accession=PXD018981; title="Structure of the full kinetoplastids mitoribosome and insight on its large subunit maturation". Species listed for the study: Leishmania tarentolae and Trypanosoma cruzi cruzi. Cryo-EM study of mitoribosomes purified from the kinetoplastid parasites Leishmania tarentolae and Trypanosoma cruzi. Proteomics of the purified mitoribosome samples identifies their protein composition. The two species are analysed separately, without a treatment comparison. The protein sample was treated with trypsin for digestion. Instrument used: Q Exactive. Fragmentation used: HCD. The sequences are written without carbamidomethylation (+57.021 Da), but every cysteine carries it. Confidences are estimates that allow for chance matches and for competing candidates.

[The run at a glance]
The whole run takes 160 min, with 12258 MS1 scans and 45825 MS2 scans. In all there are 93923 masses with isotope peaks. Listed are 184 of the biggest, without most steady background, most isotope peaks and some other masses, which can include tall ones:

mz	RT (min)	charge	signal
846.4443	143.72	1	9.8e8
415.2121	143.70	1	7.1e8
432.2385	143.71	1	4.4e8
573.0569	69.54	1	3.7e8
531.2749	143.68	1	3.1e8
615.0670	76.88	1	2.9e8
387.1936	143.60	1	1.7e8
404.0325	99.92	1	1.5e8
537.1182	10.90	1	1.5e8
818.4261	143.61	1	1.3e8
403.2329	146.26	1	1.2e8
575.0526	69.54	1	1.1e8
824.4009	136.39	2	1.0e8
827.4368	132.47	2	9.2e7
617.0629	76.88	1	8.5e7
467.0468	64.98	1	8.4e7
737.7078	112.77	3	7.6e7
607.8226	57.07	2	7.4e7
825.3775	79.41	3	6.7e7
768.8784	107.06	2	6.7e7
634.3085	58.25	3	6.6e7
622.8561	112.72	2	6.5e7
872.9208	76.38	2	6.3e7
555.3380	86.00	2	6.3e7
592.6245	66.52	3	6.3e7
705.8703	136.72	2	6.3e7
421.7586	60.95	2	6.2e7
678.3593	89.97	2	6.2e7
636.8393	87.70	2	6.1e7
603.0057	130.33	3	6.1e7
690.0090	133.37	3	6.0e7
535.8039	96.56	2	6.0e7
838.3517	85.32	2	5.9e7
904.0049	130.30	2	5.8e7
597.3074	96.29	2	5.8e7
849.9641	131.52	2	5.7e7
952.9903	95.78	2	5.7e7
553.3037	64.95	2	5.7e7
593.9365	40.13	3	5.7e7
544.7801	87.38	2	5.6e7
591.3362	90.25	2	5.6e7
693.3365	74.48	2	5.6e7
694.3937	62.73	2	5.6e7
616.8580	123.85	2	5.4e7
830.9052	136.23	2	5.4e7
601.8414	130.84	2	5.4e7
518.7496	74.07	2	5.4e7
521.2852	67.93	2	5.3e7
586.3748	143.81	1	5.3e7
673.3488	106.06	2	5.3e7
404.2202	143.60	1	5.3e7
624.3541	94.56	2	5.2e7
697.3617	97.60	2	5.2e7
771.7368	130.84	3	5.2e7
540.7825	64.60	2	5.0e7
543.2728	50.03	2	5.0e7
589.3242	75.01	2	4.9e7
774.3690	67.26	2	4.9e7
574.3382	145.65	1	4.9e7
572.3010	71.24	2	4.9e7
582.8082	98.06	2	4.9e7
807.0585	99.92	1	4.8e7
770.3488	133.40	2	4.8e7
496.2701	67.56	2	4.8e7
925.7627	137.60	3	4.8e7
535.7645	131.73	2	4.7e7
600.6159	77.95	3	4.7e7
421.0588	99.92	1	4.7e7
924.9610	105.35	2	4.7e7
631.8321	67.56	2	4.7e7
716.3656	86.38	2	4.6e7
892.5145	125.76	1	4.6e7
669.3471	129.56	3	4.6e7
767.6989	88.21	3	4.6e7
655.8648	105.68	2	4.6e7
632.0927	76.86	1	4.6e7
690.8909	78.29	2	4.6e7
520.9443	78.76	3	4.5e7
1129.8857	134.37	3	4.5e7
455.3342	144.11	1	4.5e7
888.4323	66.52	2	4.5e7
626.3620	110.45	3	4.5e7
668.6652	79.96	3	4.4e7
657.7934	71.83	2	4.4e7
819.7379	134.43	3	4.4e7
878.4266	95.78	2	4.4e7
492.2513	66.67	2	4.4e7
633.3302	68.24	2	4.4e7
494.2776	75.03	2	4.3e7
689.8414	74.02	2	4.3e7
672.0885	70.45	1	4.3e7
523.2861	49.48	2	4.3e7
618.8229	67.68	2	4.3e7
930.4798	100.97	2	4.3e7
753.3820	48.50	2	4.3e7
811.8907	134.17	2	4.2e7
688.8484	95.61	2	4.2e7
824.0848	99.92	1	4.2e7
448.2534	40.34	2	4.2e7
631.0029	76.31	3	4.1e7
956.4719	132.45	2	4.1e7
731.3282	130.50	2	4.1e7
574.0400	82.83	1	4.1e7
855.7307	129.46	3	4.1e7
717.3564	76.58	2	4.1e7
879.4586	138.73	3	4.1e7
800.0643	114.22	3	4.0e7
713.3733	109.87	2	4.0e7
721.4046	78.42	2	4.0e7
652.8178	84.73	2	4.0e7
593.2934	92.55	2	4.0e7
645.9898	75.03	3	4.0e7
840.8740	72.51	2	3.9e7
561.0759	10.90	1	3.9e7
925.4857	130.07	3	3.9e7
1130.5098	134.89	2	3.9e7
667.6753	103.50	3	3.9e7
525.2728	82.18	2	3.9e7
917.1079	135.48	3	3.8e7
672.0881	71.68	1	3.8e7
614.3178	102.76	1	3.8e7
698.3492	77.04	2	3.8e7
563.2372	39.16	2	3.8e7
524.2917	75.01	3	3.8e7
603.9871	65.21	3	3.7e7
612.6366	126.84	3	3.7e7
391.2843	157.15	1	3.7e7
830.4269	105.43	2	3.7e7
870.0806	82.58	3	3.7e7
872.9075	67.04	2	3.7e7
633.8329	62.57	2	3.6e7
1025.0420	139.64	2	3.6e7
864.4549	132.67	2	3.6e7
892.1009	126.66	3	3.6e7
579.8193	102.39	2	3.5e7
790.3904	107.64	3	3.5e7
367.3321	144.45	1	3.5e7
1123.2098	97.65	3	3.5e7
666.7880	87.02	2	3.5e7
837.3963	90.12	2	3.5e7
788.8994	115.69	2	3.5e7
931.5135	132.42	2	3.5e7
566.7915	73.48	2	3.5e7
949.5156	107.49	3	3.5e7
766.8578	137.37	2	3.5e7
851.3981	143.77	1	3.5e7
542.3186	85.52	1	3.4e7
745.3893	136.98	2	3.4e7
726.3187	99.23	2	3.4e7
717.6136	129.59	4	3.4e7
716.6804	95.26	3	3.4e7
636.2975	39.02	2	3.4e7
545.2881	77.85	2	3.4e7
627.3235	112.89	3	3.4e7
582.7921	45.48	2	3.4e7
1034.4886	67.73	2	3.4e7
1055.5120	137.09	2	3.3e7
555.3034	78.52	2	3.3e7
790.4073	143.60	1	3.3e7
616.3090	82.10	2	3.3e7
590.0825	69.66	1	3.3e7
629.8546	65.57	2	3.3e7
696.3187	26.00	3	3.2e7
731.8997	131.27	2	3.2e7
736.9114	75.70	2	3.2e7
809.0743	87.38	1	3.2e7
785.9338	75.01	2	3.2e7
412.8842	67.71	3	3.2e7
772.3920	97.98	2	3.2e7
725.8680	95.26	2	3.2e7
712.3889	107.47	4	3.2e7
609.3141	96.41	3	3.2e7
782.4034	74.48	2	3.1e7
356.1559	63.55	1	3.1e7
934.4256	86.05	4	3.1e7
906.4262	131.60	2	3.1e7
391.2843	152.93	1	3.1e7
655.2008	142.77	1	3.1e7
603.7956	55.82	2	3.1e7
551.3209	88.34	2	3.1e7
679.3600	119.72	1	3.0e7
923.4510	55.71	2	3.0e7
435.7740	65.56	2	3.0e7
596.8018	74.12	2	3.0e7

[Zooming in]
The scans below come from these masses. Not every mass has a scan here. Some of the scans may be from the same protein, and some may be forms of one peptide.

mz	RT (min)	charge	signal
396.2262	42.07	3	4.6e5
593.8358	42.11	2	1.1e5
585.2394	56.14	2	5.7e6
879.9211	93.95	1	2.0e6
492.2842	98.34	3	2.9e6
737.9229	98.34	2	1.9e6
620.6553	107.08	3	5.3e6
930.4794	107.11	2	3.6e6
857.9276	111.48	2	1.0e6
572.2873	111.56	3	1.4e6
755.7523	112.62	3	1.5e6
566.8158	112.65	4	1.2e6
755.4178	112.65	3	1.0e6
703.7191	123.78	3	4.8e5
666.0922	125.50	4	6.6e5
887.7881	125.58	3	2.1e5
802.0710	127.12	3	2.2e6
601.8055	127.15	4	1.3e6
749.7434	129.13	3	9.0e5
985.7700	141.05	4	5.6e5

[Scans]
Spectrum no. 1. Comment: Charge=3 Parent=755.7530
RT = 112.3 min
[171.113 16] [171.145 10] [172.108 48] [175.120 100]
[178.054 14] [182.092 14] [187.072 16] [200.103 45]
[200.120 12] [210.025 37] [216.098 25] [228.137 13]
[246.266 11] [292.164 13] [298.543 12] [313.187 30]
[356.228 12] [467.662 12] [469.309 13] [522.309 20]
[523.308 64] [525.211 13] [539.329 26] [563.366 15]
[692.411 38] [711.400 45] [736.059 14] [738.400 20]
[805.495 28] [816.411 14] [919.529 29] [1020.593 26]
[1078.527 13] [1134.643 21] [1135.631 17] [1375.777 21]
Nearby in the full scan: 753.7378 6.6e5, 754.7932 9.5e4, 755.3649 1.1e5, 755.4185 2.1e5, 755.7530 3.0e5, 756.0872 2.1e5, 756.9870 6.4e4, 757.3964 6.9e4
Fragment matches: y1+ at 175.120, y4+ at 563.366, y5+ at 692.411, y6+ at 805.495, y7+ at 919.529, y8+ at 1020.593, y9+ at 1134.643, y12+ at 1375.777, b2+ at 200.103, b3+ at 313.187, b2-H2O+ at 182.092, a2+ at 172.108, internal LG at 171.113, internal GE at 187.072, internal NT at 216.098, internal KVAG at 356.228
Putative peptide: QALGEYKVAGINTNIEFLKR isolated at M+1 - near certain, 99%
Source protein: Methylcrotonoyl-coa carboxylase biotinylated subunitprotein-like protein (LtaPh_3136200, A0A640KPA4)

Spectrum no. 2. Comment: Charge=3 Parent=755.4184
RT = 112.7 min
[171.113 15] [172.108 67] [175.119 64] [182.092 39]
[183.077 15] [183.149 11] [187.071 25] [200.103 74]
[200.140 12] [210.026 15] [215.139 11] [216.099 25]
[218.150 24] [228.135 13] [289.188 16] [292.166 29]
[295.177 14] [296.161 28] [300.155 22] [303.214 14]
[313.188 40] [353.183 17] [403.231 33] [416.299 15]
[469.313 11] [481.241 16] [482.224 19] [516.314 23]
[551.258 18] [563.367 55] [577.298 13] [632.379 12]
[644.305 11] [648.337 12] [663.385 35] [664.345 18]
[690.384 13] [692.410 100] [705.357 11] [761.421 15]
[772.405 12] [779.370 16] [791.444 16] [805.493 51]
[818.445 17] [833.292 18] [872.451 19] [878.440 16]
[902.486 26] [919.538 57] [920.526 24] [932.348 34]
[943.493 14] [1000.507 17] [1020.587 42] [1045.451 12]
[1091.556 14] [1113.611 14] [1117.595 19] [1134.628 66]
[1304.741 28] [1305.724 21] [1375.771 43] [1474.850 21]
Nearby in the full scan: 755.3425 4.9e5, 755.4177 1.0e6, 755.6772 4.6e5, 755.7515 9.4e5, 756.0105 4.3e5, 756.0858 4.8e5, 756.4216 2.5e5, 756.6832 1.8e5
Fragment matches: y1+ at 175.119, y2+ at 303.214, y3+ at 416.299, y4+ at 563.367, y5+ at 692.410, y6+ at 805.493, y7+ at 919.538, y8+ at 1020.587, y9+ at 1134.628, y11+ at 1304.741, y12+ at 1375.771, y13+ at 1474.850, b2+ at 200.103, b3+ at 313.188, y3-NH3++ at 200.140, y9-NH3+ at 1117.595, b2-H2O+ at 182.092, b2-NH3+ at 183.077, b3-H2O+ at 295.177, b3-NH3+ at 296.161, b4-NH3+ at 353.183, b5-H2O+ at 481.241, b5-NH3+ at 482.224, b6-H2O+ at 644.305, b7-H2O+ at 772.405, b8-NH3+ at 872.451, b9-NH3+ at 943.493, b10-NH3+ at 1000.507, a2+ at 172.108, internal LG at 171.113, internal GE at 187.071, internal NT at 216.099, internal IN at 228.135, internal YK at 292.166, internal LGE at 300.155
Putative peptide: QALGEYKVAGINTNIEFLKR - near certain, 99%
Source protein: Methylcrotonoyl-coa carboxylase biotinylated subunitprotein-like protein (LtaPh_3136200, A0A640KPA4)

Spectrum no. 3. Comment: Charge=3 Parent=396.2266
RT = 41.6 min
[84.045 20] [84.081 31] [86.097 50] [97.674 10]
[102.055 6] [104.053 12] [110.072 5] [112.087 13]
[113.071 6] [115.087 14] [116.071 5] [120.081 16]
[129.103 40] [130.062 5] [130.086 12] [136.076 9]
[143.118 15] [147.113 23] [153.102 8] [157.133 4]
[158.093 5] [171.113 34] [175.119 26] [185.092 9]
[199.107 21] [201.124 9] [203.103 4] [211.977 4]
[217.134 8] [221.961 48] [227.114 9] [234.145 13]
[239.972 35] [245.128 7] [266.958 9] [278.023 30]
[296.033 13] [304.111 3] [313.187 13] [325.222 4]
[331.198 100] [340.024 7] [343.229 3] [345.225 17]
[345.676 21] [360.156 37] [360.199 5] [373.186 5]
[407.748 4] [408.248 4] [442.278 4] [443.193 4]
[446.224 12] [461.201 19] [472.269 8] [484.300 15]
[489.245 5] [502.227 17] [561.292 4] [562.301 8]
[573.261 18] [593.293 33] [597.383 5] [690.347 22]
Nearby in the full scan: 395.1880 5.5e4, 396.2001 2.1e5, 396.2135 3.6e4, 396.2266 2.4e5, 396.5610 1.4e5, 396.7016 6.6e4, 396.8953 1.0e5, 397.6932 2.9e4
Fragment matches: y1+ at 175.119, y3+ at 345.225, y6++ at 343.229, y7++ at 407.748, y8++ at 472.269, b3+ at 373.186, b4+ at 502.227, b5+ at 573.261, y1-NH3+ at 158.093, y4-NH3+ at 484.300, y5-NH3+ at 597.383, b2-NH3+ at 227.114, imm(E-H2O) at 84.045, imm(L/I) at 86.097, imm(E) at 102.055, imm(R-NH3) at 112.087, y7++ iso1 at 408.248
Putative peptide: SREEALRGLR - near certain, 99%
Source protein: Methylcrotonoyl-coa carboxylase biotinylated subunitprotein-like protein (LtaPh_3136200, A0A640KPA4)

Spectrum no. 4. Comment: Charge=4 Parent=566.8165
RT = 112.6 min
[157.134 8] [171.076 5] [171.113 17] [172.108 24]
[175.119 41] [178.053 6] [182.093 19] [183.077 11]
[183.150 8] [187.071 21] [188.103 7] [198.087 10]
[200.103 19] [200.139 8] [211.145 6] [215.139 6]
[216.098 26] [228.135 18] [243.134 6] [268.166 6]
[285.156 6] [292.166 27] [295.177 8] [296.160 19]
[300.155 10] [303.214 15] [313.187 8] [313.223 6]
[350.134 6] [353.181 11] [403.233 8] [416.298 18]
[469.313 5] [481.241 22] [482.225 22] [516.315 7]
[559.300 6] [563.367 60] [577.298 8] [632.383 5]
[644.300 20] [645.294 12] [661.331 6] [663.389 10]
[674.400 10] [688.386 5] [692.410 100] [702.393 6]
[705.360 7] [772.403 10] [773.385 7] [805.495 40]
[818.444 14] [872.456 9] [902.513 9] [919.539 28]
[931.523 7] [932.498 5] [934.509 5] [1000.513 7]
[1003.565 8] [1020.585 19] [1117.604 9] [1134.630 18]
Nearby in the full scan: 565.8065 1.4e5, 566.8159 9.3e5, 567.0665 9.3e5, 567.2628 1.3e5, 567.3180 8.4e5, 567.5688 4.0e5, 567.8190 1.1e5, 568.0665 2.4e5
Same neutral mass as scan 2, at another charge and at about the same time. Shared peaks include scan 2's y2+, y3+, y4+, y5+, y6+, y7+, y8+ and y9+.
Fragment matches: y1+ at 175.119, y2+ at 303.214, y3+ at 416.298, y4+ at 563.367, y5+ at 692.410, y6+ at 805.495, y7+ at 919.539, y8+ at 1020.585, y9+ at 1134.630, y12++ at 688.386, b2+ at 200.103, b3+ at 313.187, y3-NH3++ at 200.139, y5-H2O+ at 674.400, y7-NH3+ at 902.513, y8-NH3+ at 1003.565, y9-NH3+ at 1117.604, y9-NH3++ at 559.300, b2-H2O+ at 182.093, b2-NH3+ at 183.077, b3-H2O+ at 295.177, b3-NH3+ at 296.160, b4-NH3+ at 353.181, b5-H2O+ at 481.241, b5-NH3+ at 482.225, b6-H2O+ at 644.300, b6-NH3+ at 645.294, b7-H2O+ at 772.403, b7-NH3+ at 773.385, b8-NH3+ at 872.456, b10-NH3+ at 1000.513, a2+ at 172.108, internal LG at 171.113, internal GE at 187.071, internal NT-CO at 188.103, internal NT-H2O at 198.087, internal IE-CO at 215.139, internal NT at 216.098, internal IN at 228.135, internal IE at 243.134, internal GIN at 285.156, internal YK at 292.166, internal LGE at 300.155, internal GEY at 350.134
Putative peptide: QALGEYKVAGINTNIEFLKR - near certain, 99%
Source protein: Methylcrotonoyl-coa carboxylase biotinylated subunitprotein-like protein (LtaPh_3136200, A0A640KPA4)

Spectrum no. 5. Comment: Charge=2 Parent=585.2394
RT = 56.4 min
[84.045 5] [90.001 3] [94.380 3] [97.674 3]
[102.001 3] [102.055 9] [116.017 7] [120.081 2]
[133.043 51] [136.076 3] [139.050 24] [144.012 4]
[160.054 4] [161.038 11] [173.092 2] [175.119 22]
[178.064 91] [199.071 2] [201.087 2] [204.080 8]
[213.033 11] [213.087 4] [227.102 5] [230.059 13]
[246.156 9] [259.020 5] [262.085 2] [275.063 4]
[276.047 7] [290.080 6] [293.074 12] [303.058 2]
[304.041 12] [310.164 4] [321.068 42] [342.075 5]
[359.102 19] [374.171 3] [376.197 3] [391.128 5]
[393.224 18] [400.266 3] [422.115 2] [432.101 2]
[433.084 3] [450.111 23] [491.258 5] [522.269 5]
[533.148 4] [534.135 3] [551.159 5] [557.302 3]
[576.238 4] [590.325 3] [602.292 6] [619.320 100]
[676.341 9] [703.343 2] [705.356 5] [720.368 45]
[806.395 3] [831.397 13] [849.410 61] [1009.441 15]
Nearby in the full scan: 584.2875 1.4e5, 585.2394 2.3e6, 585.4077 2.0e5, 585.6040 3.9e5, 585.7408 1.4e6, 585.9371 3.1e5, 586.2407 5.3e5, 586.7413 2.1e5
Fragment matches: y1+ at 175.119, y2+ at 246.156, y3+ at 393.224, y4+ at 522.269, y5+ at 619.320, y5++ at 310.164, y6+ at 720.368, y7+ at 849.410, y8+ at 1009.441, b2+ at 321.068, b3+ at 450.111, b4+ at 551.159, y3-NH3+ at 376.197, y5-NH3+ at 602.292, y6-NH3+ at 703.343, y7-H2O+ at 831.397, b2-H2O+ at 303.058, b3-H2O+ at 432.101, b4-H2O+ at 533.148, a1+ at 133.043, a2+ at 293.074, a3+ at 422.115, precursor-H2O++ at 576.238, internal PE at 227.102, internal CE-CO at 262.085, internal CE at 290.080, internal PEF at 374.171, internal CET at 391.128, imm(E-H2O) at 84.045, imm(E) at 102.055, imm(F) at 120.081
Putative peptide: CCETPEFAR - near certain, 99%
Source protein: Methylcrotonoyl-coa carboxylase biotinylated subunitprotein-like protein (LtaPh_3136200, A0A640KPA4)

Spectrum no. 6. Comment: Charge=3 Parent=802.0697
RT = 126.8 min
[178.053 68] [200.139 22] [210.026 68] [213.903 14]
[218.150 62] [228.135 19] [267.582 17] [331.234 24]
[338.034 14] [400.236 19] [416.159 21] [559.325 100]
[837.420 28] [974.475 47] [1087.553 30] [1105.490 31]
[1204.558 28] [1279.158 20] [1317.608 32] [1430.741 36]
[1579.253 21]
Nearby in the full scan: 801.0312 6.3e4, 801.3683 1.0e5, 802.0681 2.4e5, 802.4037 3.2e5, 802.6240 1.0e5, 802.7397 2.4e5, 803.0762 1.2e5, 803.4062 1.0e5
Fragment matches: y2+ at 218.150, y3+ at 331.234, y5+ at 559.325, y7+ at 837.420, y8+ at 974.475, y9+ at 1087.553, b10+ at 1105.490, b11+ at 1204.558, b13+ at 1430.741, y2-H2O+ at 200.139, internal HYD at 416.159
Putative peptide: LDTGFREGDNVLIHYDPMLAK - very likely, 90%
Source protein: Methylcrotonoyl-coa carboxylase biotinylated subunitprotein-like protein (LtaPh_3136200, A0A640KPA4)

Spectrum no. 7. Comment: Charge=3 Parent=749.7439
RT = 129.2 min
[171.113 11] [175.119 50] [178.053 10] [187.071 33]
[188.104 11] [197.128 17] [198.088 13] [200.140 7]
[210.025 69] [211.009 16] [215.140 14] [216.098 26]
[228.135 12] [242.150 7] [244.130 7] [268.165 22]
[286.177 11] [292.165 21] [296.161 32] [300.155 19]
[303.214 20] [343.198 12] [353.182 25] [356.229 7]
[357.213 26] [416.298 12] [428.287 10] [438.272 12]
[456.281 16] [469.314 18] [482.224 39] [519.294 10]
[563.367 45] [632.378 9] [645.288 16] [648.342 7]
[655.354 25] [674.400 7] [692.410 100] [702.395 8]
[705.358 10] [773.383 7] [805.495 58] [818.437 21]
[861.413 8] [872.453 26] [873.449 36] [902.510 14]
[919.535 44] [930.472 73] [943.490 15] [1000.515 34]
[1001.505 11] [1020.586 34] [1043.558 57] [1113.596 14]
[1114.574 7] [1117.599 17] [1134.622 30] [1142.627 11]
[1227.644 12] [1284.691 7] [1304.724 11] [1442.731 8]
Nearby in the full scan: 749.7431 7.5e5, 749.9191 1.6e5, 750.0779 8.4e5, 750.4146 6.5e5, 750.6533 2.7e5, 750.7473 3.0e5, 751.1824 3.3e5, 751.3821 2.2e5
Relative to scan 2, the neutral mass is about 17.02 Da lighter. Shared peaks include scan 2's y3+, y4+, y5+, y6+, y7+, y8+, y9+ and y11+. Shifted by that mass: that scan's b3+ to 296.161.
Fragment matches: y1+ at 175.119, y2+ at 303.214, y3+ at 416.298, y4+ at 563.367, y5+ at 692.410, y6+ at 805.495, y7+ at 919.535, y8+ at 1020.586, y9+ at 1134.622, y11+ at 1304.724, b3+ at 296.161, b4+ at 353.182, b5+ at 482.224, b6+ at 645.288, b7+ at 773.383, b8+ at 872.453, b9+ at 943.490, b10+ at 1000.515, b11+ at 1113.596, b12+ at 1227.644, b14+ at 1442.731, y3-NH3++ at 200.140, y5-H2O+ at 674.400, y7-NH3+ at 902.510, y9-NH3+ at 1117.599, a3+ at 268.165, internal LG at 171.113, internal GE at 187.071, internal NT-CO at 188.104, internal NT-H2O at 198.088, internal NT at 216.098, internal IN at 228.135, internal ALG at 242.150, internal YK at 292.165, internal LGE at 300.155, internal KVAG at 356.229
Putative peptide: [Gln->pyro-Glu]-QALGEYKVAGINTNIEFLKR - near certain, 99%
Source protein: Methylcrotonoyl-coa carboxylase biotinylated subunitprotein-like protein (LtaPh_3136200, A0A640KPA4)
Probable co-eluting peptide: LTAAVLGPELMEVR, 2+, precursor 749.92. Ions: b2+ at 215.140, b3+ at 286.177, b4+ at 357.213, b5+ at 456.281, y7+ at 873.449, y8+ at 930.472, y9+ at 1043.558, y10+ at 1142.627

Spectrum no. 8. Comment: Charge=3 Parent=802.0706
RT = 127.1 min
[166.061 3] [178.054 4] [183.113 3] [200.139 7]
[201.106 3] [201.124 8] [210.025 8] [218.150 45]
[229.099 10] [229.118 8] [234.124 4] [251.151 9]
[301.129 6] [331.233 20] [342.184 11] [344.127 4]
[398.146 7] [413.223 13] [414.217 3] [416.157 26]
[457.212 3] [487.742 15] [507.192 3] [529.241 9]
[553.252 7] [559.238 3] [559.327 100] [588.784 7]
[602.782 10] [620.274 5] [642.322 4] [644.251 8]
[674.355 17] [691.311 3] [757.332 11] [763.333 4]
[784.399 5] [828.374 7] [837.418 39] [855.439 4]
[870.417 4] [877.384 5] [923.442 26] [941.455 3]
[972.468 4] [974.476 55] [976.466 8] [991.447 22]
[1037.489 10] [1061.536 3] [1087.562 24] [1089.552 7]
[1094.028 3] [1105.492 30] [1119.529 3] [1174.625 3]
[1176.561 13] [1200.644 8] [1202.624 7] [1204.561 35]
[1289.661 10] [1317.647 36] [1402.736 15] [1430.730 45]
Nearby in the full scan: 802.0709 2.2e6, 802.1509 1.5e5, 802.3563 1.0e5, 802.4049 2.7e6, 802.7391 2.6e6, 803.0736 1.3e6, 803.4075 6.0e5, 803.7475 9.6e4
Same precursor as scan 6 and at about the same time. Shared peaks include scan 6's b11+, b13+, y2+, y3+, y5+, y7+, y8+ and y9+.
Fragment matches: y2+ at 218.150, y3+ at 331.233, y5+ at 559.327, y6+ at 674.355, y7+ at 837.418, y8+ at 974.476, y8++ at 487.742, y9+ at 1087.562, y10+ at 1200.644, b2+ at 229.118, b9+ at 991.447, b10+ at 1105.492, b10++ at 553.252, b11+ at 1204.561, b11++ at 602.782, b12+ at 1317.647, b13+ at 1430.730, b14++ at 784.399, b16++ at 923.442, b18++ at 1037.489, b19++ at 1094.028, y2-H2O+ at 200.139, a2+ at 201.124, a11+ at 1176.561, a13+ at 1402.736, internal PM-CO at 201.106, internal PM at 229.099, internal IH at 251.151, internal HY at 301.129, internal PML at 342.184, internal DPM at 344.127, internal PMLA at 413.223, internal IHY at 414.217, internal HYD at 416.157, internal DPML at 457.212, internal YDPM at 507.192, internal IHYD at 529.241
Putative peptide: LDTGFREGDNVLIHYDPMLAK - near certain, 99%
Source protein: Methylcrotonoyl-coa carboxylase biotinylated subunitprotein-like protein (LtaPh_3136200, A0A640KPA4)

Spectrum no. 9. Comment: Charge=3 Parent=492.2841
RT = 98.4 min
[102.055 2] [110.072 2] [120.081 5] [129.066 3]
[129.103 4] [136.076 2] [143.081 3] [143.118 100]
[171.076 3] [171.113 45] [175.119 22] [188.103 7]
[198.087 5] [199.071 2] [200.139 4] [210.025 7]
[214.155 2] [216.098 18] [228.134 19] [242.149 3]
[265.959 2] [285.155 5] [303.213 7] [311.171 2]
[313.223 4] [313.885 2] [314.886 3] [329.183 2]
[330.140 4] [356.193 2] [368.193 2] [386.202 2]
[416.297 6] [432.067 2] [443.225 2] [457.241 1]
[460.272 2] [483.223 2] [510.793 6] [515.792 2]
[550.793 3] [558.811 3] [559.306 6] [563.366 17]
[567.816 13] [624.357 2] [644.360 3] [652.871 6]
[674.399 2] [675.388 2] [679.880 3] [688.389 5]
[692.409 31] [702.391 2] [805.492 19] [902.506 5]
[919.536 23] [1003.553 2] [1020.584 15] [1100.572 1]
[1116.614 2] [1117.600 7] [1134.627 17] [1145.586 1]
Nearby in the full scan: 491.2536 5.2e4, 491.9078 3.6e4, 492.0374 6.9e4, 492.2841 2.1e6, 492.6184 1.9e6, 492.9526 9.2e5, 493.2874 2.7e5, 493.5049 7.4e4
Relative to scan 2, this peptide measures about 789.40 Da lighter. Recurring here: that scan's y2+, y3+, y4+, y5+, y6+, y7+, y8+ and y9+.
Fragment matches: y1+ at 175.119, y2+ at 303.213, y3+ at 416.297, y4+ at 563.366, y5+ at 692.409, y6+ at 805.492, y7+ at 919.536, y7++ at 460.272, y8+ at 1020.584, y8++ at 510.793, y9+ at 1134.627, y9++ at 567.816, y10++ at 624.357, y11++ at 652.871, y12++ at 688.389, b2+ at 171.113, b3+ at 228.134, y5-H2O+ at 674.399, y5-NH3+ at 675.388, y7-NH3+ at 902.506, y8-NH3+ at 1003.553, y9-H2O+ at 1116.614, y9-NH3+ at 1117.600, y9-H2O++ at 558.811, y9-NH3++ at 559.306, y11-NH3++ at 644.360, y12-NH3++ at 679.880, a2+ at 143.118, a3+ at 200.139, internal AG at 129.066, internal NT-CO at 188.103, internal NT-H2O at 198.087, internal NT at 216.098, internal AGI at 242.149, internal GIN at 285.155, internal INT-H2O at 311.171, internal INT at 329.183, internal NTN at 330.140, internal AGIN at 356.193, internal GINT at 386.202, internal INTN at 443.225, imm(E) at 102.055, imm(F) at 120.081
Putative peptide: VAGINTNIEFLKR - near certain, 99%
Source protein: Methylcrotonoyl-coa carboxylase biotinylated subunitprotein-like protein (LtaPh_3136200, A0A640KPA4)

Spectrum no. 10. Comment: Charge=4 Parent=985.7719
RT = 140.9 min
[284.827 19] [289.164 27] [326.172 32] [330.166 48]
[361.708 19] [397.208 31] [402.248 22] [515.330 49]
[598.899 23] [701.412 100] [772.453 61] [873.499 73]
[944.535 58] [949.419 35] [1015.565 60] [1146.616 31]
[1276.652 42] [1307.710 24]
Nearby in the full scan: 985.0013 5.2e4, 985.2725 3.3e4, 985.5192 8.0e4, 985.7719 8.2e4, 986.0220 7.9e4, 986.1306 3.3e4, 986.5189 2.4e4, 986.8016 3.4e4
Fragment matches: y2+ at 289.164, y3+ at 402.248, y4+ at 515.330, y5+ at 701.412, y6+ at 772.453, y7+ at 873.499, y8+ at 944.535, y9+ at 1015.565, y10+ at 1146.616, internal PEV at 326.172, internal ISE at 330.166, internal PEVA at 397.208
Putative peptide: GGVTTNFISEHESQLLKSPVVTPEVAAMAATAWLLNR isolated at M+2 - very likely, 85%
Source protein: Methylcrotonoyl-coa carboxylase biotinylated subunitprotein-like protein (LtaPh_3136200, A0A640KPA4)

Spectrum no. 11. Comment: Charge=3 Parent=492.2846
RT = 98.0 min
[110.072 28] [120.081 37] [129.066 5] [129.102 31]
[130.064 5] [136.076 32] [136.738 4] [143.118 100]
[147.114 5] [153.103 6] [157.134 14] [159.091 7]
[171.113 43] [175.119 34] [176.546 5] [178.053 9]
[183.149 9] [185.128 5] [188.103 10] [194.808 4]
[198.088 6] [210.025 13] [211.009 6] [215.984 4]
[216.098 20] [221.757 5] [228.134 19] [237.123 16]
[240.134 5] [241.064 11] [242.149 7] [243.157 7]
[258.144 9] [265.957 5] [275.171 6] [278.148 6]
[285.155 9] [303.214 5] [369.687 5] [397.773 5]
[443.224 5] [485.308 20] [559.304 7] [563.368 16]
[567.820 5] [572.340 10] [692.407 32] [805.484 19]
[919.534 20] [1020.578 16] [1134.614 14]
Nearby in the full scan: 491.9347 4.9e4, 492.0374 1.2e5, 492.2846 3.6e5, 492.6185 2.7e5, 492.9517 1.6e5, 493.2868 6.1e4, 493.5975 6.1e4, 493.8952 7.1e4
Same precursor as scan 9 and at about the same time. The peaks in common include that scan's y2+, y4+, y5+, y6+, y7+, y8+, y9+ and y9++.
Fragment matches: y1+ at 175.119, y2+ at 303.214, y4+ at 563.368, y5+ at 692.407, y6+ at 805.484, y7+ at 919.534, y8+ at 1020.578, y9+ at 1134.614, y9++ at 567.820, b2+ at 171.113, b3+ at 228.134, y9-NH3++ at 559.304, b2-H2O+ at 153.103, a2+ at 143.118, internal AG at 129.066, internal NT-CO at 188.103, internal NT-H2O at 198.088, internal NT at 216.098, internal AGI at 242.149, internal GIN at 285.155, internal INTN at 443.224, imm(F) at 120.081
Putative peptide: VAGINTNIEFLKR - near certain, 99%
Source protein: Methylcrotonoyl-coa carboxylase biotinylated subunitprotein-like protein (LtaPh_3136200, A0A640KPA4)

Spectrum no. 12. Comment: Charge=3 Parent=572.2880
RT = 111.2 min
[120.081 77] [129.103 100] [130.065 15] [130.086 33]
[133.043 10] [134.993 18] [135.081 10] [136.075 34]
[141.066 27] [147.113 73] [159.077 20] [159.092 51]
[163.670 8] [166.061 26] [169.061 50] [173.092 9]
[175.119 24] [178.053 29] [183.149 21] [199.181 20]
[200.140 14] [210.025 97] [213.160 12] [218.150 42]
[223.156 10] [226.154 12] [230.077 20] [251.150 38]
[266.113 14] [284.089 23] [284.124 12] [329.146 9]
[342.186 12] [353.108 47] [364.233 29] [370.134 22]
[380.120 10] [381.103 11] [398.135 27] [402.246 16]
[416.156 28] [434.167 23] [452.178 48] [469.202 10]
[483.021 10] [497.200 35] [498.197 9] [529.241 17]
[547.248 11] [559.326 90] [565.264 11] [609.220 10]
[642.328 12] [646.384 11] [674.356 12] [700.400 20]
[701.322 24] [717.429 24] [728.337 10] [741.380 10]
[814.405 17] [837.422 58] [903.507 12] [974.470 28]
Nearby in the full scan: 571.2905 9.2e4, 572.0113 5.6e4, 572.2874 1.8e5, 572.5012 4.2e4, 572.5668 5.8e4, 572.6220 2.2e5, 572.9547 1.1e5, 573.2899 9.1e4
Against scan 6, this peptide measures about 689.35 Da lighter. The peaks in common include that scan's y2+, y5+, y7+ and y8+. Shifted by that mass: that scan's b13+ to 741.380 (b7+ here).
Fragment matches: y1+ at 147.113, y2+ at 218.150, y5+ at 559.326, y6+ at 674.356, y7+ at 837.422, y8+ at 974.470, b7+ at 741.380, y1-H2O+ at 129.103, y1-NH3+ at 130.086, y2-H2O+ at 200.140, b2-H2O+ at 169.061, b3-H2O+ at 284.089, b4-H2O+ at 398.135, b5-H2O+ at 497.200, a2+ at 159.077, internal DNV at 329.146, internal PML at 342.186, internal LIH at 364.233, internal HYD at 416.156, internal IHYD at 529.241, imm(Y) at 136.075
Putative peptide: EGDNVLIHYDPMLAK - very likely, 90%
Source protein: Methylcrotonoyl-coa carboxylase biotinylated subunitprotein-like protein (LtaPh_3136200, A0A640KPA4)

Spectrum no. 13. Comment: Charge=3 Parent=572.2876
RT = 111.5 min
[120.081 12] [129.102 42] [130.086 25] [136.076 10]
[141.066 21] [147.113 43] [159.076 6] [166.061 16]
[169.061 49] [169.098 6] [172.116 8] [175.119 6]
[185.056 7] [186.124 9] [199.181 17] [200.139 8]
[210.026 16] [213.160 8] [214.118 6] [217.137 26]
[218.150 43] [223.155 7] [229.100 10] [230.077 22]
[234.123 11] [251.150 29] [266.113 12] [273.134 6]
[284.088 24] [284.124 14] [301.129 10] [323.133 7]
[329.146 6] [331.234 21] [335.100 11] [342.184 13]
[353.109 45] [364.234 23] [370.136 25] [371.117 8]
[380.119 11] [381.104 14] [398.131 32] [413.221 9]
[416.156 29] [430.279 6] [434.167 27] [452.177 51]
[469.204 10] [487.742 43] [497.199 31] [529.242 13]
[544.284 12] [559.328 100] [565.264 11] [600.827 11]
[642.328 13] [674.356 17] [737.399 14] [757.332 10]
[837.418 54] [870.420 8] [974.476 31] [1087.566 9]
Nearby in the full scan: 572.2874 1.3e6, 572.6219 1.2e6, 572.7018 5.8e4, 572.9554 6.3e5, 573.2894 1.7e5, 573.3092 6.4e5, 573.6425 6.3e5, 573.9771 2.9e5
The same precursor as scan 12 and at about the same time. Recurring here: that scan's y1+, y2+, y5+, y6+, y7+ and y8+.
Fragment matches: y1+ at 147.113, y2+ at 218.150, y3+ at 331.234, y5+ at 559.328, y6+ at 674.356, y7+ at 837.418, y8+ at 974.476, y8++ at 487.742, y9+ at 1087.566, y9++ at 544.284, y10++ at 600.827, y1-H2O+ at 129.102, y1-NH3+ at 130.086, y2-H2O+ at 200.139, b2-H2O+ at 169.061, b3-H2O+ at 284.088, b4-H2O+ at 398.131, b5-H2O+ at 497.199, a2+ at 159.076, internal NV-CO at 186.124, internal VL at 213.160, internal NV at 214.118, internal IH-CO at 223.155, internal PM at 229.100, internal DN at 230.077, internal IH at 251.150, internal HY-CO at 273.134, internal HY at 301.129, internal DNV at 329.146, internal PML at 342.184, internal LIH at 364.234, internal PMLA at 413.221, internal HYD at 416.156, internal IHYD at 529.242, imm(Y) at 136.076
Putative peptide: EGDNVLIHYDPMLAK - near certain, 99%
Source protein: Methylcrotonoyl-coa carboxylase biotinylated subunitprotein-like protein (LtaPh_3136200, A0A640KPA4)

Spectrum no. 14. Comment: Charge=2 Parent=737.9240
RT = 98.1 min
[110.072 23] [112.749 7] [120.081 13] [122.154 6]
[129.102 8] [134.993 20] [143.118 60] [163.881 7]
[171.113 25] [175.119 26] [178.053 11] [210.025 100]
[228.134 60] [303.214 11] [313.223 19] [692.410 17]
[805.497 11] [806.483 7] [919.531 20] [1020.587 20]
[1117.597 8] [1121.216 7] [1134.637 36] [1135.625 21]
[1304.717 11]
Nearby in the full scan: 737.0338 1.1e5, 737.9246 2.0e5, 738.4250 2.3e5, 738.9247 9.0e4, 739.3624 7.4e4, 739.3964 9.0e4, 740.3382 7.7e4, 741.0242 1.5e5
Same neutral mass as scan 11, in a different charge state and at about the same time. The peaks in common include that scan's b3+, y1+, y2+, y5+, y6+, y7+, y8+ and y9+.
Fragment matches: y1+ at 175.119, y2+ at 303.214, y5+ at 692.410, y6+ at 805.497, y7+ at 919.531, y8+ at 1020.587, y9+ at 1134.637, y11+ at 1304.717, b2+ at 171.113, b3+ at 228.134, y9-NH3+ at 1117.597, a2+ at 143.118, imm(F) at 120.081
Putative peptide: VAGINTNIEFLKR - near certain, 99%
Source protein: Methylcrotonoyl-coa carboxylase biotinylated subunitprotein-like protein (LtaPh_3136200, A0A640KPA4)

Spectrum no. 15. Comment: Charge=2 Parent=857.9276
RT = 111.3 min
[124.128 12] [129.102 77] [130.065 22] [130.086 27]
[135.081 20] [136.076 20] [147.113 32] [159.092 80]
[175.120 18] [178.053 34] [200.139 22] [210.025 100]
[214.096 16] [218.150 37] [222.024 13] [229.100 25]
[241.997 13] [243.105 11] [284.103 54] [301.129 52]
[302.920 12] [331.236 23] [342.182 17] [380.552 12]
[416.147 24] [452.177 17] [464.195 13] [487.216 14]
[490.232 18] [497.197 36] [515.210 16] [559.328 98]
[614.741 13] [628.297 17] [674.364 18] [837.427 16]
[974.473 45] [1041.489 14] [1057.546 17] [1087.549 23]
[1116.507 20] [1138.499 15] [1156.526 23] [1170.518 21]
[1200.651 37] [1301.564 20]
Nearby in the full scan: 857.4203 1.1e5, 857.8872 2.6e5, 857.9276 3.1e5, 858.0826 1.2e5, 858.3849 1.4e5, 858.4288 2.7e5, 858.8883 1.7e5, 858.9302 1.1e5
The same neutral mass as scan 13, in a different charge state and at about the same time. The peaks in common include that scan's y1+, y2+, y3+, y5+, y6+, y7+, y8+ and y9+.
Fragment matches: y1+ at 147.113, y2+ at 218.150, y3+ at 331.236, y5+ at 559.328, y6+ at 674.364, y7+ at 837.427, y8+ at 974.473, y9+ at 1087.549, y10+ at 1200.651, b4+ at 416.147, b5+ at 515.210, b6+ at 628.297, b9+ at 1041.489, b10+ at 1156.526, y1-H2O+ at 129.102, y1-NH3+ at 130.086, y2-H2O+ at 200.139, b5-H2O+ at 497.197, b10-H2O+ at 1138.499, a5+ at 487.216, internal PM at 229.100, internal HY at 301.129, internal PML at 342.182, imm(Y) at 136.076
Putative peptide: EGDNVLIHYDPMLAK - near certain, 99%
Source protein: Methylcrotonoyl-coa carboxylase biotinylated subunitprotein-like protein (LtaPh_3136200, A0A640KPA4)

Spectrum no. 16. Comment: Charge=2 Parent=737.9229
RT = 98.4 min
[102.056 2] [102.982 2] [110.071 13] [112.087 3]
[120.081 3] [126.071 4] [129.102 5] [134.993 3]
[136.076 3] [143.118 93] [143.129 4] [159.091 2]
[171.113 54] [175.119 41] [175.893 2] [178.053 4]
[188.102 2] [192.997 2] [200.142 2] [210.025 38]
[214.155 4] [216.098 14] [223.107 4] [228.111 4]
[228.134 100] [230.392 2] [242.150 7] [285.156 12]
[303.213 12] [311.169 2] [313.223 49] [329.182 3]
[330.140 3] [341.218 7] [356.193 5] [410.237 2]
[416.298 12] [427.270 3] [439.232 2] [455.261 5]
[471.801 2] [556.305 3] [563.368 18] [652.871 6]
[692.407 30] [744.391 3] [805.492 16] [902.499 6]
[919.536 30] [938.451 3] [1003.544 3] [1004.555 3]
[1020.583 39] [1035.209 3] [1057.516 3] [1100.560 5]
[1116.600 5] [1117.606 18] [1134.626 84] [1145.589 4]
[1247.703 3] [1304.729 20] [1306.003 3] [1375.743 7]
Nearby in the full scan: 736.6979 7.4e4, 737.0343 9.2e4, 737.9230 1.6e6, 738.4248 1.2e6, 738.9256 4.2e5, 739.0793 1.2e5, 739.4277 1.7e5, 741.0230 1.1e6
The same neutral mass as scan 11, in a different charge state and at about the same time. Recurring here: that scan's y1+, y2+, y4+, y5+, y6+, y7+, y8+ and y9+.
Fragment matches: y1+ at 175.119, y2+ at 303.213, y3+ at 416.298, y4+ at 563.368, y5+ at 692.407, y6+ at 805.492, y7+ at 919.536, y8+ at 1020.583, y9+ at 1134.626, y10+ at 1247.703, y11+ at 1304.729, y11++ at 652.871, b2+ at 171.113, b3+ at 228.134, b4+ at 341.218, b5+ at 455.261, b6+ at 556.305, y7-NH3+ at 902.499, y9-NH3+ at 1117.606, a2+ at 143.118, a3+ at 200.142, a4+ at 313.223, internal NT-CO at 188.102, internal NT at 216.098, internal AGI at 242.150, internal GIN at 285.156, internal INT-H2O at 311.169, internal INT at 329.182, internal NTN at 330.140, internal AGIN at 356.193, imm(E) at 102.056, imm(R-NH3) at 112.087, imm(F) at 120.081
Putative peptide: VAGINTNIEFLKR - near certain, 99%
Source protein: Methylcrotonoyl-coa carboxylase biotinylated subunitprotein-like protein (LtaPh_3136200, A0A640KPA4)

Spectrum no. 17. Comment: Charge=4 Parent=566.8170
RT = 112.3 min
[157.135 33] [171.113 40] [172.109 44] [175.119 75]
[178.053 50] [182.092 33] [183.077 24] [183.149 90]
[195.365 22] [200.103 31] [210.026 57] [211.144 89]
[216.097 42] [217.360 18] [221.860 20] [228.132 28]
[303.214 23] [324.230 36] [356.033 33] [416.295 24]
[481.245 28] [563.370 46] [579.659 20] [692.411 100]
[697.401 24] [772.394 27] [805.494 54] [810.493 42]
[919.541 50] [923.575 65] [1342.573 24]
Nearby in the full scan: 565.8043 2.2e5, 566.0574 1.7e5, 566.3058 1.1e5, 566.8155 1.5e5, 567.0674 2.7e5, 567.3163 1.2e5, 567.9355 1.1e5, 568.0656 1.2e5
The same precursor as scan 4 and at about the same time. The peaks in common include that scan's b2+, y1+, y2+, y3+, y4+, y5+, y6+ and y7+.
Fragment matches: y1+ at 175.119, y2+ at 303.214, y3+ at 416.295, y4+ at 563.370, y5+ at 692.411, y6+ at 805.494, y7+ at 919.541, b2+ at 200.103, b2-H2O+ at 182.092, b2-NH3+ at 183.077, b5-H2O+ at 481.245, b7-H2O+ at 772.394, a2+ at 172.109, internal LG at 171.113, internal NT at 216.097, internal IN at 228.132
Putative peptide: QALGEYKVAGINTNIEFLKR - very likely, 90%
Source protein: Methylcrotonoyl-coa carboxylase biotinylated subunitprotein-like protein (LtaPh_3136200, A0A640KPA4)

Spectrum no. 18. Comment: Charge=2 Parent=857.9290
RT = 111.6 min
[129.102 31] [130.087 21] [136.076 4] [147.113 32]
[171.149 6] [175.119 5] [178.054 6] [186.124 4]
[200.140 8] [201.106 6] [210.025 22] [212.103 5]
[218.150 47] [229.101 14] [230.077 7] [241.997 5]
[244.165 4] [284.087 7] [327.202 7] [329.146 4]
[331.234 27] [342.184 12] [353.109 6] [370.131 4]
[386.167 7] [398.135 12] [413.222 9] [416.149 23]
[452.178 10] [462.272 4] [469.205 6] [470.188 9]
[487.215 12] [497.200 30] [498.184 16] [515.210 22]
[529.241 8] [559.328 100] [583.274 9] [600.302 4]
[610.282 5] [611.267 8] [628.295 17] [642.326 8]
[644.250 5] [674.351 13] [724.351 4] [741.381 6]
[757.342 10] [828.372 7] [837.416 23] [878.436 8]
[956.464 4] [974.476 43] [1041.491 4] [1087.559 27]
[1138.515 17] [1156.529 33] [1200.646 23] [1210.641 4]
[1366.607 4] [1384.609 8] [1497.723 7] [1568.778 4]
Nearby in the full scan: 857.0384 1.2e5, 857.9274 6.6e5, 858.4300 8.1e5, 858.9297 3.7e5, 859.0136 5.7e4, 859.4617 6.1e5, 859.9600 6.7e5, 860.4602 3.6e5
The same neutral mass as scan 12, in a different charge state and at about the same time. Shared peaks include that scan's b7+, y1+, y2+, y5+, y6+, y7+ and y8+.
Fragment matches: y1+ at 147.113, y2+ at 218.150, y3+ at 331.234, y4+ at 462.272, y5+ at 559.328, y6+ at 674.351, y7+ at 837.416, y8+ at 974.476, y9+ at 1087.559, y10+ at 1200.646, b5+ at 515.210, b6+ at 628.295, b7+ at 741.381, b8+ at 878.436, b9+ at 1041.491, b10+ at 1156.529, b12+ at 1384.609, y1-H2O+ at 129.102, y1-NH3+ at 130.087, y2-H2O+ at 200.140, y8-H2O+ at 956.464, y14-NH3+ at 1568.778, b3-H2O+ at 284.087, b4-H2O+ at 398.135, b5-H2O+ at 497.200, b5-NH3+ at 498.184, b6-H2O+ at 610.282, b6-NH3+ at 611.267, b7-NH3+ at 724.351, b10-H2O+ at 1138.515, b12-H2O+ at 1366.607, a5+ at 487.215, a6+ at 600.302, internal PM-CO at 201.106, internal PM at 229.101, internal DN at 230.077, internal NVL at 327.202, internal DNV at 329.146, internal PML at 342.184, internal GDNV at 386.167, internal PMLA at 413.222, internal IHYD at 529.241, imm(Y) at 136.076
Putative peptide: EGDNVLIHYDPMLAK - near certain, 99%
Source protein: Methylcrotonoyl-coa carboxylase biotinylated subunitprotein-like protein (LtaPh_3136200, A0A640KPA4)

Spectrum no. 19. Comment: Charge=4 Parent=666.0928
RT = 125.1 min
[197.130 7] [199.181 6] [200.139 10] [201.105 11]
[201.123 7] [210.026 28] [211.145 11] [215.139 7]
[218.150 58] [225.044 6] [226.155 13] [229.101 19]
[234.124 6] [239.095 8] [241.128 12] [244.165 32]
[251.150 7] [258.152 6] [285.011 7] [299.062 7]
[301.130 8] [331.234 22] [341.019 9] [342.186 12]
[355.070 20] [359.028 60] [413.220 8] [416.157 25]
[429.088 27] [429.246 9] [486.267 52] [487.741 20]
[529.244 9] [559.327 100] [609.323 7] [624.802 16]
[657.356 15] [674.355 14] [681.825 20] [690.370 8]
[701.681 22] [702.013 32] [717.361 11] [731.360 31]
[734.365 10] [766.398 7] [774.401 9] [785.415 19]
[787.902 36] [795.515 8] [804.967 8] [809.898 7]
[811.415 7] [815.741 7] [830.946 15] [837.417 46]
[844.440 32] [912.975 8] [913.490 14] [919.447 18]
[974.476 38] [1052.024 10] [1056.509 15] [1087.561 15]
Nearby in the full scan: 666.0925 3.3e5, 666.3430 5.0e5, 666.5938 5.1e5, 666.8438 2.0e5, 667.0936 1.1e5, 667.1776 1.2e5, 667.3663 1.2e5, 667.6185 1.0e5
Relative to scan 8, the neutral mass is about 257.15 Da heavier. The peaks in common include scan 8's y2+, y3+, y5+, y6+, y7+, y8+, y8++ and y9+. Shifted by that mass, divided by the ion's charge: scan 8's b2+ to 486.267 (b4+ here), b10++ to 681.825 (b12++ here), b11++ to 731.360 (b13++ here), b14++ to 912.975 (b16++ here), b16++ to 1052.024 (b18++ here).
Fragment matches: y2+ at 218.150, y3+ at 331.234, y5+ at 559.327, y6+ at 674.355, y7+ at 837.417, y8+ at 974.476, y8++ at 487.741, y9+ at 1087.561, b4+ at 486.267, b11++ at 624.802, b12++ at 681.825, b13++ at 731.360, b14++ at 787.902, b15++ at 844.440, b16++ at 912.975, b18++ at 1052.024, b18+++ at 701.681, y2-H2O+ at 200.139, y2-NH3+ at 201.123, b2-NH3+ at 241.128, internal PM-CO at 201.105, internal PM at 229.101, internal IH at 251.150, internal HY at 301.130, internal PML at 342.186, internal PMLA at 413.220, internal HYD at 416.157, internal IHYD at 529.244, b18+++ iso1 at 702.013
Putative peptide: TRLDTGFREGDNVLIHYDPMLAK - near certain, 99%
Source protein: Methylcrotonoyl-coa carboxylase biotinylated subunitprotein-like protein (LtaPh_3136200, A0A640KPA4)

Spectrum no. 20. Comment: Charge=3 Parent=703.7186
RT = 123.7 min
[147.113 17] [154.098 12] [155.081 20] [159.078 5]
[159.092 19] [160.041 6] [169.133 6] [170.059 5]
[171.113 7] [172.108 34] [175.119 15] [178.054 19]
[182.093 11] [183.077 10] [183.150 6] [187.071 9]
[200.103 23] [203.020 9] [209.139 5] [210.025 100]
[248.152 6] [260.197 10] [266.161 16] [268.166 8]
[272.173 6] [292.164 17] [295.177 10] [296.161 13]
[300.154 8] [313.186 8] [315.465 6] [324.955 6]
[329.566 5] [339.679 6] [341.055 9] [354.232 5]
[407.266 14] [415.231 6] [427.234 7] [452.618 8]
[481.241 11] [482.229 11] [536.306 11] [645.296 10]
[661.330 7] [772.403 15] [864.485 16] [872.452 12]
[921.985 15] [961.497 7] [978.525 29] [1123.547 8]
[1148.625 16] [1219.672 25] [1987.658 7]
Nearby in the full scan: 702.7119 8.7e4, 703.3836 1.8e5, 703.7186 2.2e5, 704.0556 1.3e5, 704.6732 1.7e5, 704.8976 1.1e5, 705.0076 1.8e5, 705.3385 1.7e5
Fragment matches: y1+ at 147.113, y2+ at 260.197, y3+ at 407.266, y4+ at 536.306, y7+ at 864.485, y8+ at 978.525, y10+ at 1148.625, y11+ at 1219.672, b2+ at 200.103, b3+ at 313.186, y8-NH3+ at 961.497, b2-H2O+ at 182.093, b2-NH3+ at 183.077, b3-H2O+ at 295.177, b3-NH3+ at 296.161, b5-H2O+ at 481.241, b5-NH3+ at 482.229, b6-NH3+ at 645.296, b7-H2O+ at 772.403, b8-NH3+ at 872.452, a2+ at 172.108, internal LG at 171.113, internal GE at 187.071, internal YK at 292.164, internal LGE at 300.154
Putative peptide: QALGEYKVAGINTNIEFLK isolated at M+1 - near certain, 99%
Source protein: Methylcrotonoyl-coa carboxylase biotinylated subunitprotein-like protein (LtaPh_3136200, A0A640KPA4)

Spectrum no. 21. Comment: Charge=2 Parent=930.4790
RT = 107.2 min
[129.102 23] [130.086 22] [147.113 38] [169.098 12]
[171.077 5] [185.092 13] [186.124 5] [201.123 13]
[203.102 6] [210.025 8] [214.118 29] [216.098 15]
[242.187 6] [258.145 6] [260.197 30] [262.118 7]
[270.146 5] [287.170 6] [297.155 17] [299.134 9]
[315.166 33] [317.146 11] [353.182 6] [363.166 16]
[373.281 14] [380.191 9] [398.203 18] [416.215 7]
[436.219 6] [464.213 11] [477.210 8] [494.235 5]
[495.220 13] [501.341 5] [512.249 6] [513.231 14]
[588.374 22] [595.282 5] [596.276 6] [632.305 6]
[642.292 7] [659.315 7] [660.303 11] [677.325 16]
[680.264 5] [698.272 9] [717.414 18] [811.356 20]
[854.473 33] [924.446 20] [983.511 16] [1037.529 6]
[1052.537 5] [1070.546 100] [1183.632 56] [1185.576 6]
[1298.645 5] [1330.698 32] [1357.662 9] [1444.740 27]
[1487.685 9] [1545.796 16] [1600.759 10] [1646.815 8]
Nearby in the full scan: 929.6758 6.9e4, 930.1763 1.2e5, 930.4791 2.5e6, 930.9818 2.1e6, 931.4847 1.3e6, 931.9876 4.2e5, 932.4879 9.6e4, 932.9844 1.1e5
Fragment matches: y1+ at 147.113, y2+ at 260.197, y3+ at 373.281, y4+ at 501.341, y5+ at 588.374, y6+ at 717.414, y7+ at 854.473, y8+ at 983.511, y9+ at 1070.546, y10+ at 1183.632, y11+ at 1330.698, y12+ at 1444.740, y13+ at 1545.796, b3+ at 214.118, b4+ at 315.166, b5+ at 416.215, b7+ at 677.325, b14+ at 1487.685, b15+ at 1600.759, y1-H2O+ at 129.102, y1-NH3+ at 130.086, y2-H2O+ at 242.187, y9-H2O+ at 1052.537, b4-H2O+ at 297.155, b5-H2O+ at 398.203, b6-H2O+ at 512.249, b6-NH3+ at 513.231, b7-H2O+ at 659.315, b7-NH3+ at 660.303, a3+ at 186.124, a4+ at 287.170, internal TT-H2O at 185.092, internal VT at 201.123, internal TT at 203.102, internal TN at 216.098, internal GVT at 258.145, internal NF at 262.118, internal TTN-H2O at 299.134, internal TTN at 317.146, internal TNF at 363.166, internal TTNF at 464.213
Putative peptide: GGVTTNFISEHESQLLK - near certain, 99%
Source protein: Methylcrotonoyl-coa carboxylase biotinylated subunitprotein-like protein (LtaPh_3136200, A0A640KPA4)

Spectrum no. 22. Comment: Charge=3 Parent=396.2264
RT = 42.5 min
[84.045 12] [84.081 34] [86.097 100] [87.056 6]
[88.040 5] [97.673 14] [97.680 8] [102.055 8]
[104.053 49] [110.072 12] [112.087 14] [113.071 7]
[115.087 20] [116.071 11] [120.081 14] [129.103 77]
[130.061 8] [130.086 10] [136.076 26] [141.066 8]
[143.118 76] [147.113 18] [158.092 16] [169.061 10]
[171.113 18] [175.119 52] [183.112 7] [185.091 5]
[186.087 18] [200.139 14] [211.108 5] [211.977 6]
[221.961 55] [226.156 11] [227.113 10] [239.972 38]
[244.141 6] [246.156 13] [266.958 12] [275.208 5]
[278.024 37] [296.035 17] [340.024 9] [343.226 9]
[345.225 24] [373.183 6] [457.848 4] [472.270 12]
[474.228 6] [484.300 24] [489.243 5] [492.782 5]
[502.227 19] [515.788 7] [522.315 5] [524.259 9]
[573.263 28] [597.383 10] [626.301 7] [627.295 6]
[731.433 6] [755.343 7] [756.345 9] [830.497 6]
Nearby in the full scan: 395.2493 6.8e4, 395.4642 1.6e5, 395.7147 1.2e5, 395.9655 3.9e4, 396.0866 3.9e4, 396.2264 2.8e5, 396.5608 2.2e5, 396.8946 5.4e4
The same precursor as scan 3. Recurring here: that scan's b3+, b4+, b5+, y1+, y3+, y6++ and y8++.
Fragment matches: y1+ at 175.119, y3+ at 345.225, y6++ at 343.226, y8++ at 472.270, b2+ at 244.141, b3+ at 373.183, b4+ at 502.227, b5+ at 573.263, y1-NH3+ at 158.092, y4-NH3+ at 484.300, y5-NH3+ at 597.383, b2-NH3+ at 227.113, a4+ at 474.228, imm(E-H2O) at 84.045, imm(L/I) at 86.097, imm(E) at 102.055, imm(R-NH3) at 112.087
Putative peptide: SREEALRGLR - near certain, 99%
Source protein: Methylcrotonoyl-coa carboxylase biotinylated subunitprotein-like protein (LtaPh_3136200, A0A640KPA4)

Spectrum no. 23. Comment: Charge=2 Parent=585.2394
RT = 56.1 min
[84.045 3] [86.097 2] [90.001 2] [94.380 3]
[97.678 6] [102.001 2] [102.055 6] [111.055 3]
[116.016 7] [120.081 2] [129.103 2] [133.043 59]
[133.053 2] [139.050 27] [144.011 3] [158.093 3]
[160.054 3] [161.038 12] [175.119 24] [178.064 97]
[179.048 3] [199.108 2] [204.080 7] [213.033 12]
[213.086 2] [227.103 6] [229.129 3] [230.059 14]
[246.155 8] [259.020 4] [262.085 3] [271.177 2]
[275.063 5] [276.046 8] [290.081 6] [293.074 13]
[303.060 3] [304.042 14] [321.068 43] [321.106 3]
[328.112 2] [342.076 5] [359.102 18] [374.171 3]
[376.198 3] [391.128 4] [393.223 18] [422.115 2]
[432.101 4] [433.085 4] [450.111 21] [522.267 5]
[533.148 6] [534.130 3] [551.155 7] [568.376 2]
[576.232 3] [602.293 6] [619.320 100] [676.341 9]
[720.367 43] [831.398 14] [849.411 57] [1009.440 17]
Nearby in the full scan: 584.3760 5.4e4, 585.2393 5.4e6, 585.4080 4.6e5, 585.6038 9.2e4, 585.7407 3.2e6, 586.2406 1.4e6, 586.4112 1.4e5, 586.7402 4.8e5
Same precursor as scan 5 and at about the same time. The peaks in common include that scan's y1+, y2+, y3+, y4+, y5+, y6+, y7+ and y8+.
Fragment matches: y1+ at 175.119, y2+ at 246.155, y3+ at 393.223, y4+ at 522.267, y5+ at 619.320, y6+ at 720.367, y7+ at 849.411, y8+ at 1009.440, b2+ at 321.068, b3+ at 450.111, b4+ at 551.155, y1-NH3+ at 158.093, y2-NH3+ at 229.129, y3-NH3+ at 376.198, y5-NH3+ at 602.293, y7-H2O+ at 831.398, b2-H2O+ at 303.060, b3-H2O+ at 432.101, b4-H2O+ at 533.148, a1+ at 133.043, a2+ at 293.074, a3+ at 422.115, precursor-H2O++ at 576.232, internal TP at 199.108, internal PE at 227.103, internal CE-CO at 262.085, internal CE at 290.081, internal PEF at 374.171, internal CET at 391.128, imm(E-H2O) at 84.045, imm(E) at 102.055, imm(F) at 120.081
Putative peptide: CCETPEFAR - near certain, 99%
Source protein: Methylcrotonoyl-coa carboxylase biotinylated subunitprotein-like protein (LtaPh_3136200, A0A640KPA4)

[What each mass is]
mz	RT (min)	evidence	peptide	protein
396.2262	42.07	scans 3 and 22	SREEALRGLR	Methylcrotonoyl-coa carboxylase biotinylated subunitprotein-like protein (A0A640KPA4)
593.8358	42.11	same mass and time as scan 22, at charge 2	SREEALRGLR	Methylcrotonoyl-coa carboxylase biotinylated subunitprotein-like protein (A0A640KPA4)
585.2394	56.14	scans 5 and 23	CCETPEFAR	Methylcrotonoyl-coa carboxylase biotinylated subunitprotein-like protein (A0A640KPA4)
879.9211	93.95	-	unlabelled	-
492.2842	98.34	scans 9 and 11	VAGINTNIEFLKR	Methylcrotonoyl-coa carboxylase biotinylated subunitprotein-like protein (A0A640KPA4)
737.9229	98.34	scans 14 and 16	VAGINTNIEFLKR	Methylcrotonoyl-coa carboxylase biotinylated subunitprotein-like protein (A0A640KPA4)
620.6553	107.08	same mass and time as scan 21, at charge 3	GGVTTNFISEHESQLLK	Methylcrotonoyl-coa carboxylase biotinylated subunitprotein-like protein (A0A640KPA4)
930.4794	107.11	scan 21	GGVTTNFISEHESQLLK	Methylcrotonoyl-coa carboxylase biotinylated subunitprotein-like protein (A0A640KPA4)
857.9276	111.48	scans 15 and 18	EGDNVLIHYDPMLAK	Methylcrotonoyl-coa carboxylase biotinylated subunitprotein-like protein (A0A640KPA4)
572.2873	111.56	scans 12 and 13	EGDNVLIHYDPMLAK	Methylcrotonoyl-coa carboxylase biotinylated subunitprotein-like protein (A0A640KPA4)
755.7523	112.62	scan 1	QALGEYKVAGINTNIEFLKR isolated at M+1	Methylcrotonoyl-coa carboxylase biotinylated subunitprotein-like protein (A0A640KPA4)
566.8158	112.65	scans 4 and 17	QALGEYKVAGINTNIEFLKR	Methylcrotonoyl-coa carboxylase biotinylated subunitprotein-like protein (A0A640KPA4)
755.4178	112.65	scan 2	QALGEYKVAGINTNIEFLKR	Methylcrotonoyl-coa carboxylase biotinylated subunitprotein-like protein (A0A640KPA4)
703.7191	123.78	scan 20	QALGEYKVAGINTNIEFLK isolated at M+1	Methylcrotonoyl-coa carboxylase biotinylated subunitprotein-like protein (A0A640KPA4)
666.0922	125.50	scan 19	TRLDTGFREGDNVLIHYDPMLAK	Methylcrotonoyl-coa carboxylase biotinylated subunitprotein-like protein (A0A640KPA4)
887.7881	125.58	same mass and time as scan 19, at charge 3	TRLDTGFREGDNVLIHYDPMLAK	Methylcrotonoyl-coa carboxylase biotinylated subunitprotein-like protein (A0A640KPA4)
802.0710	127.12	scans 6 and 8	LDTGFREGDNVLIHYDPMLAK	Methylcrotonoyl-coa carboxylase biotinylated subunitprotein-like protein (A0A640KPA4)
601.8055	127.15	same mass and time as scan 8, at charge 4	LDTGFREGDNVLIHYDPMLAK	Methylcrotonoyl-coa carboxylase biotinylated subunitprotein-like protein (A0A640KPA4)
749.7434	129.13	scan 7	[Gln->pyro-Glu]-QALGEYKVAGINTNIEFLKR	Methylcrotonoyl-coa carboxylase biotinylated subunitprotein-like protein (A0A640KPA4)
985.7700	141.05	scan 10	GGVTTNFISEHESQLLKSPVVTPEVAAMAATAWLLNR isolated at M+2	Methylcrotonoyl-coa carboxylase biotinylated subunitprotein-like protein (A0A640KPA4)

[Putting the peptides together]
- Scans 1, 2, 3, 4, 5, 6, 7, 8, 9, 10, 11, 12, 13, 14, 15, 16, 17, 18, 19, 20, 21, 22 and 23: 10 peptides of Methylcrotonoyl-coa carboxylase biotinylated subunitprotein-like protein (LtaPh_3136200, A0A640KPA4). These scans cover residues 433-455 and 462-537 of its 732 residues.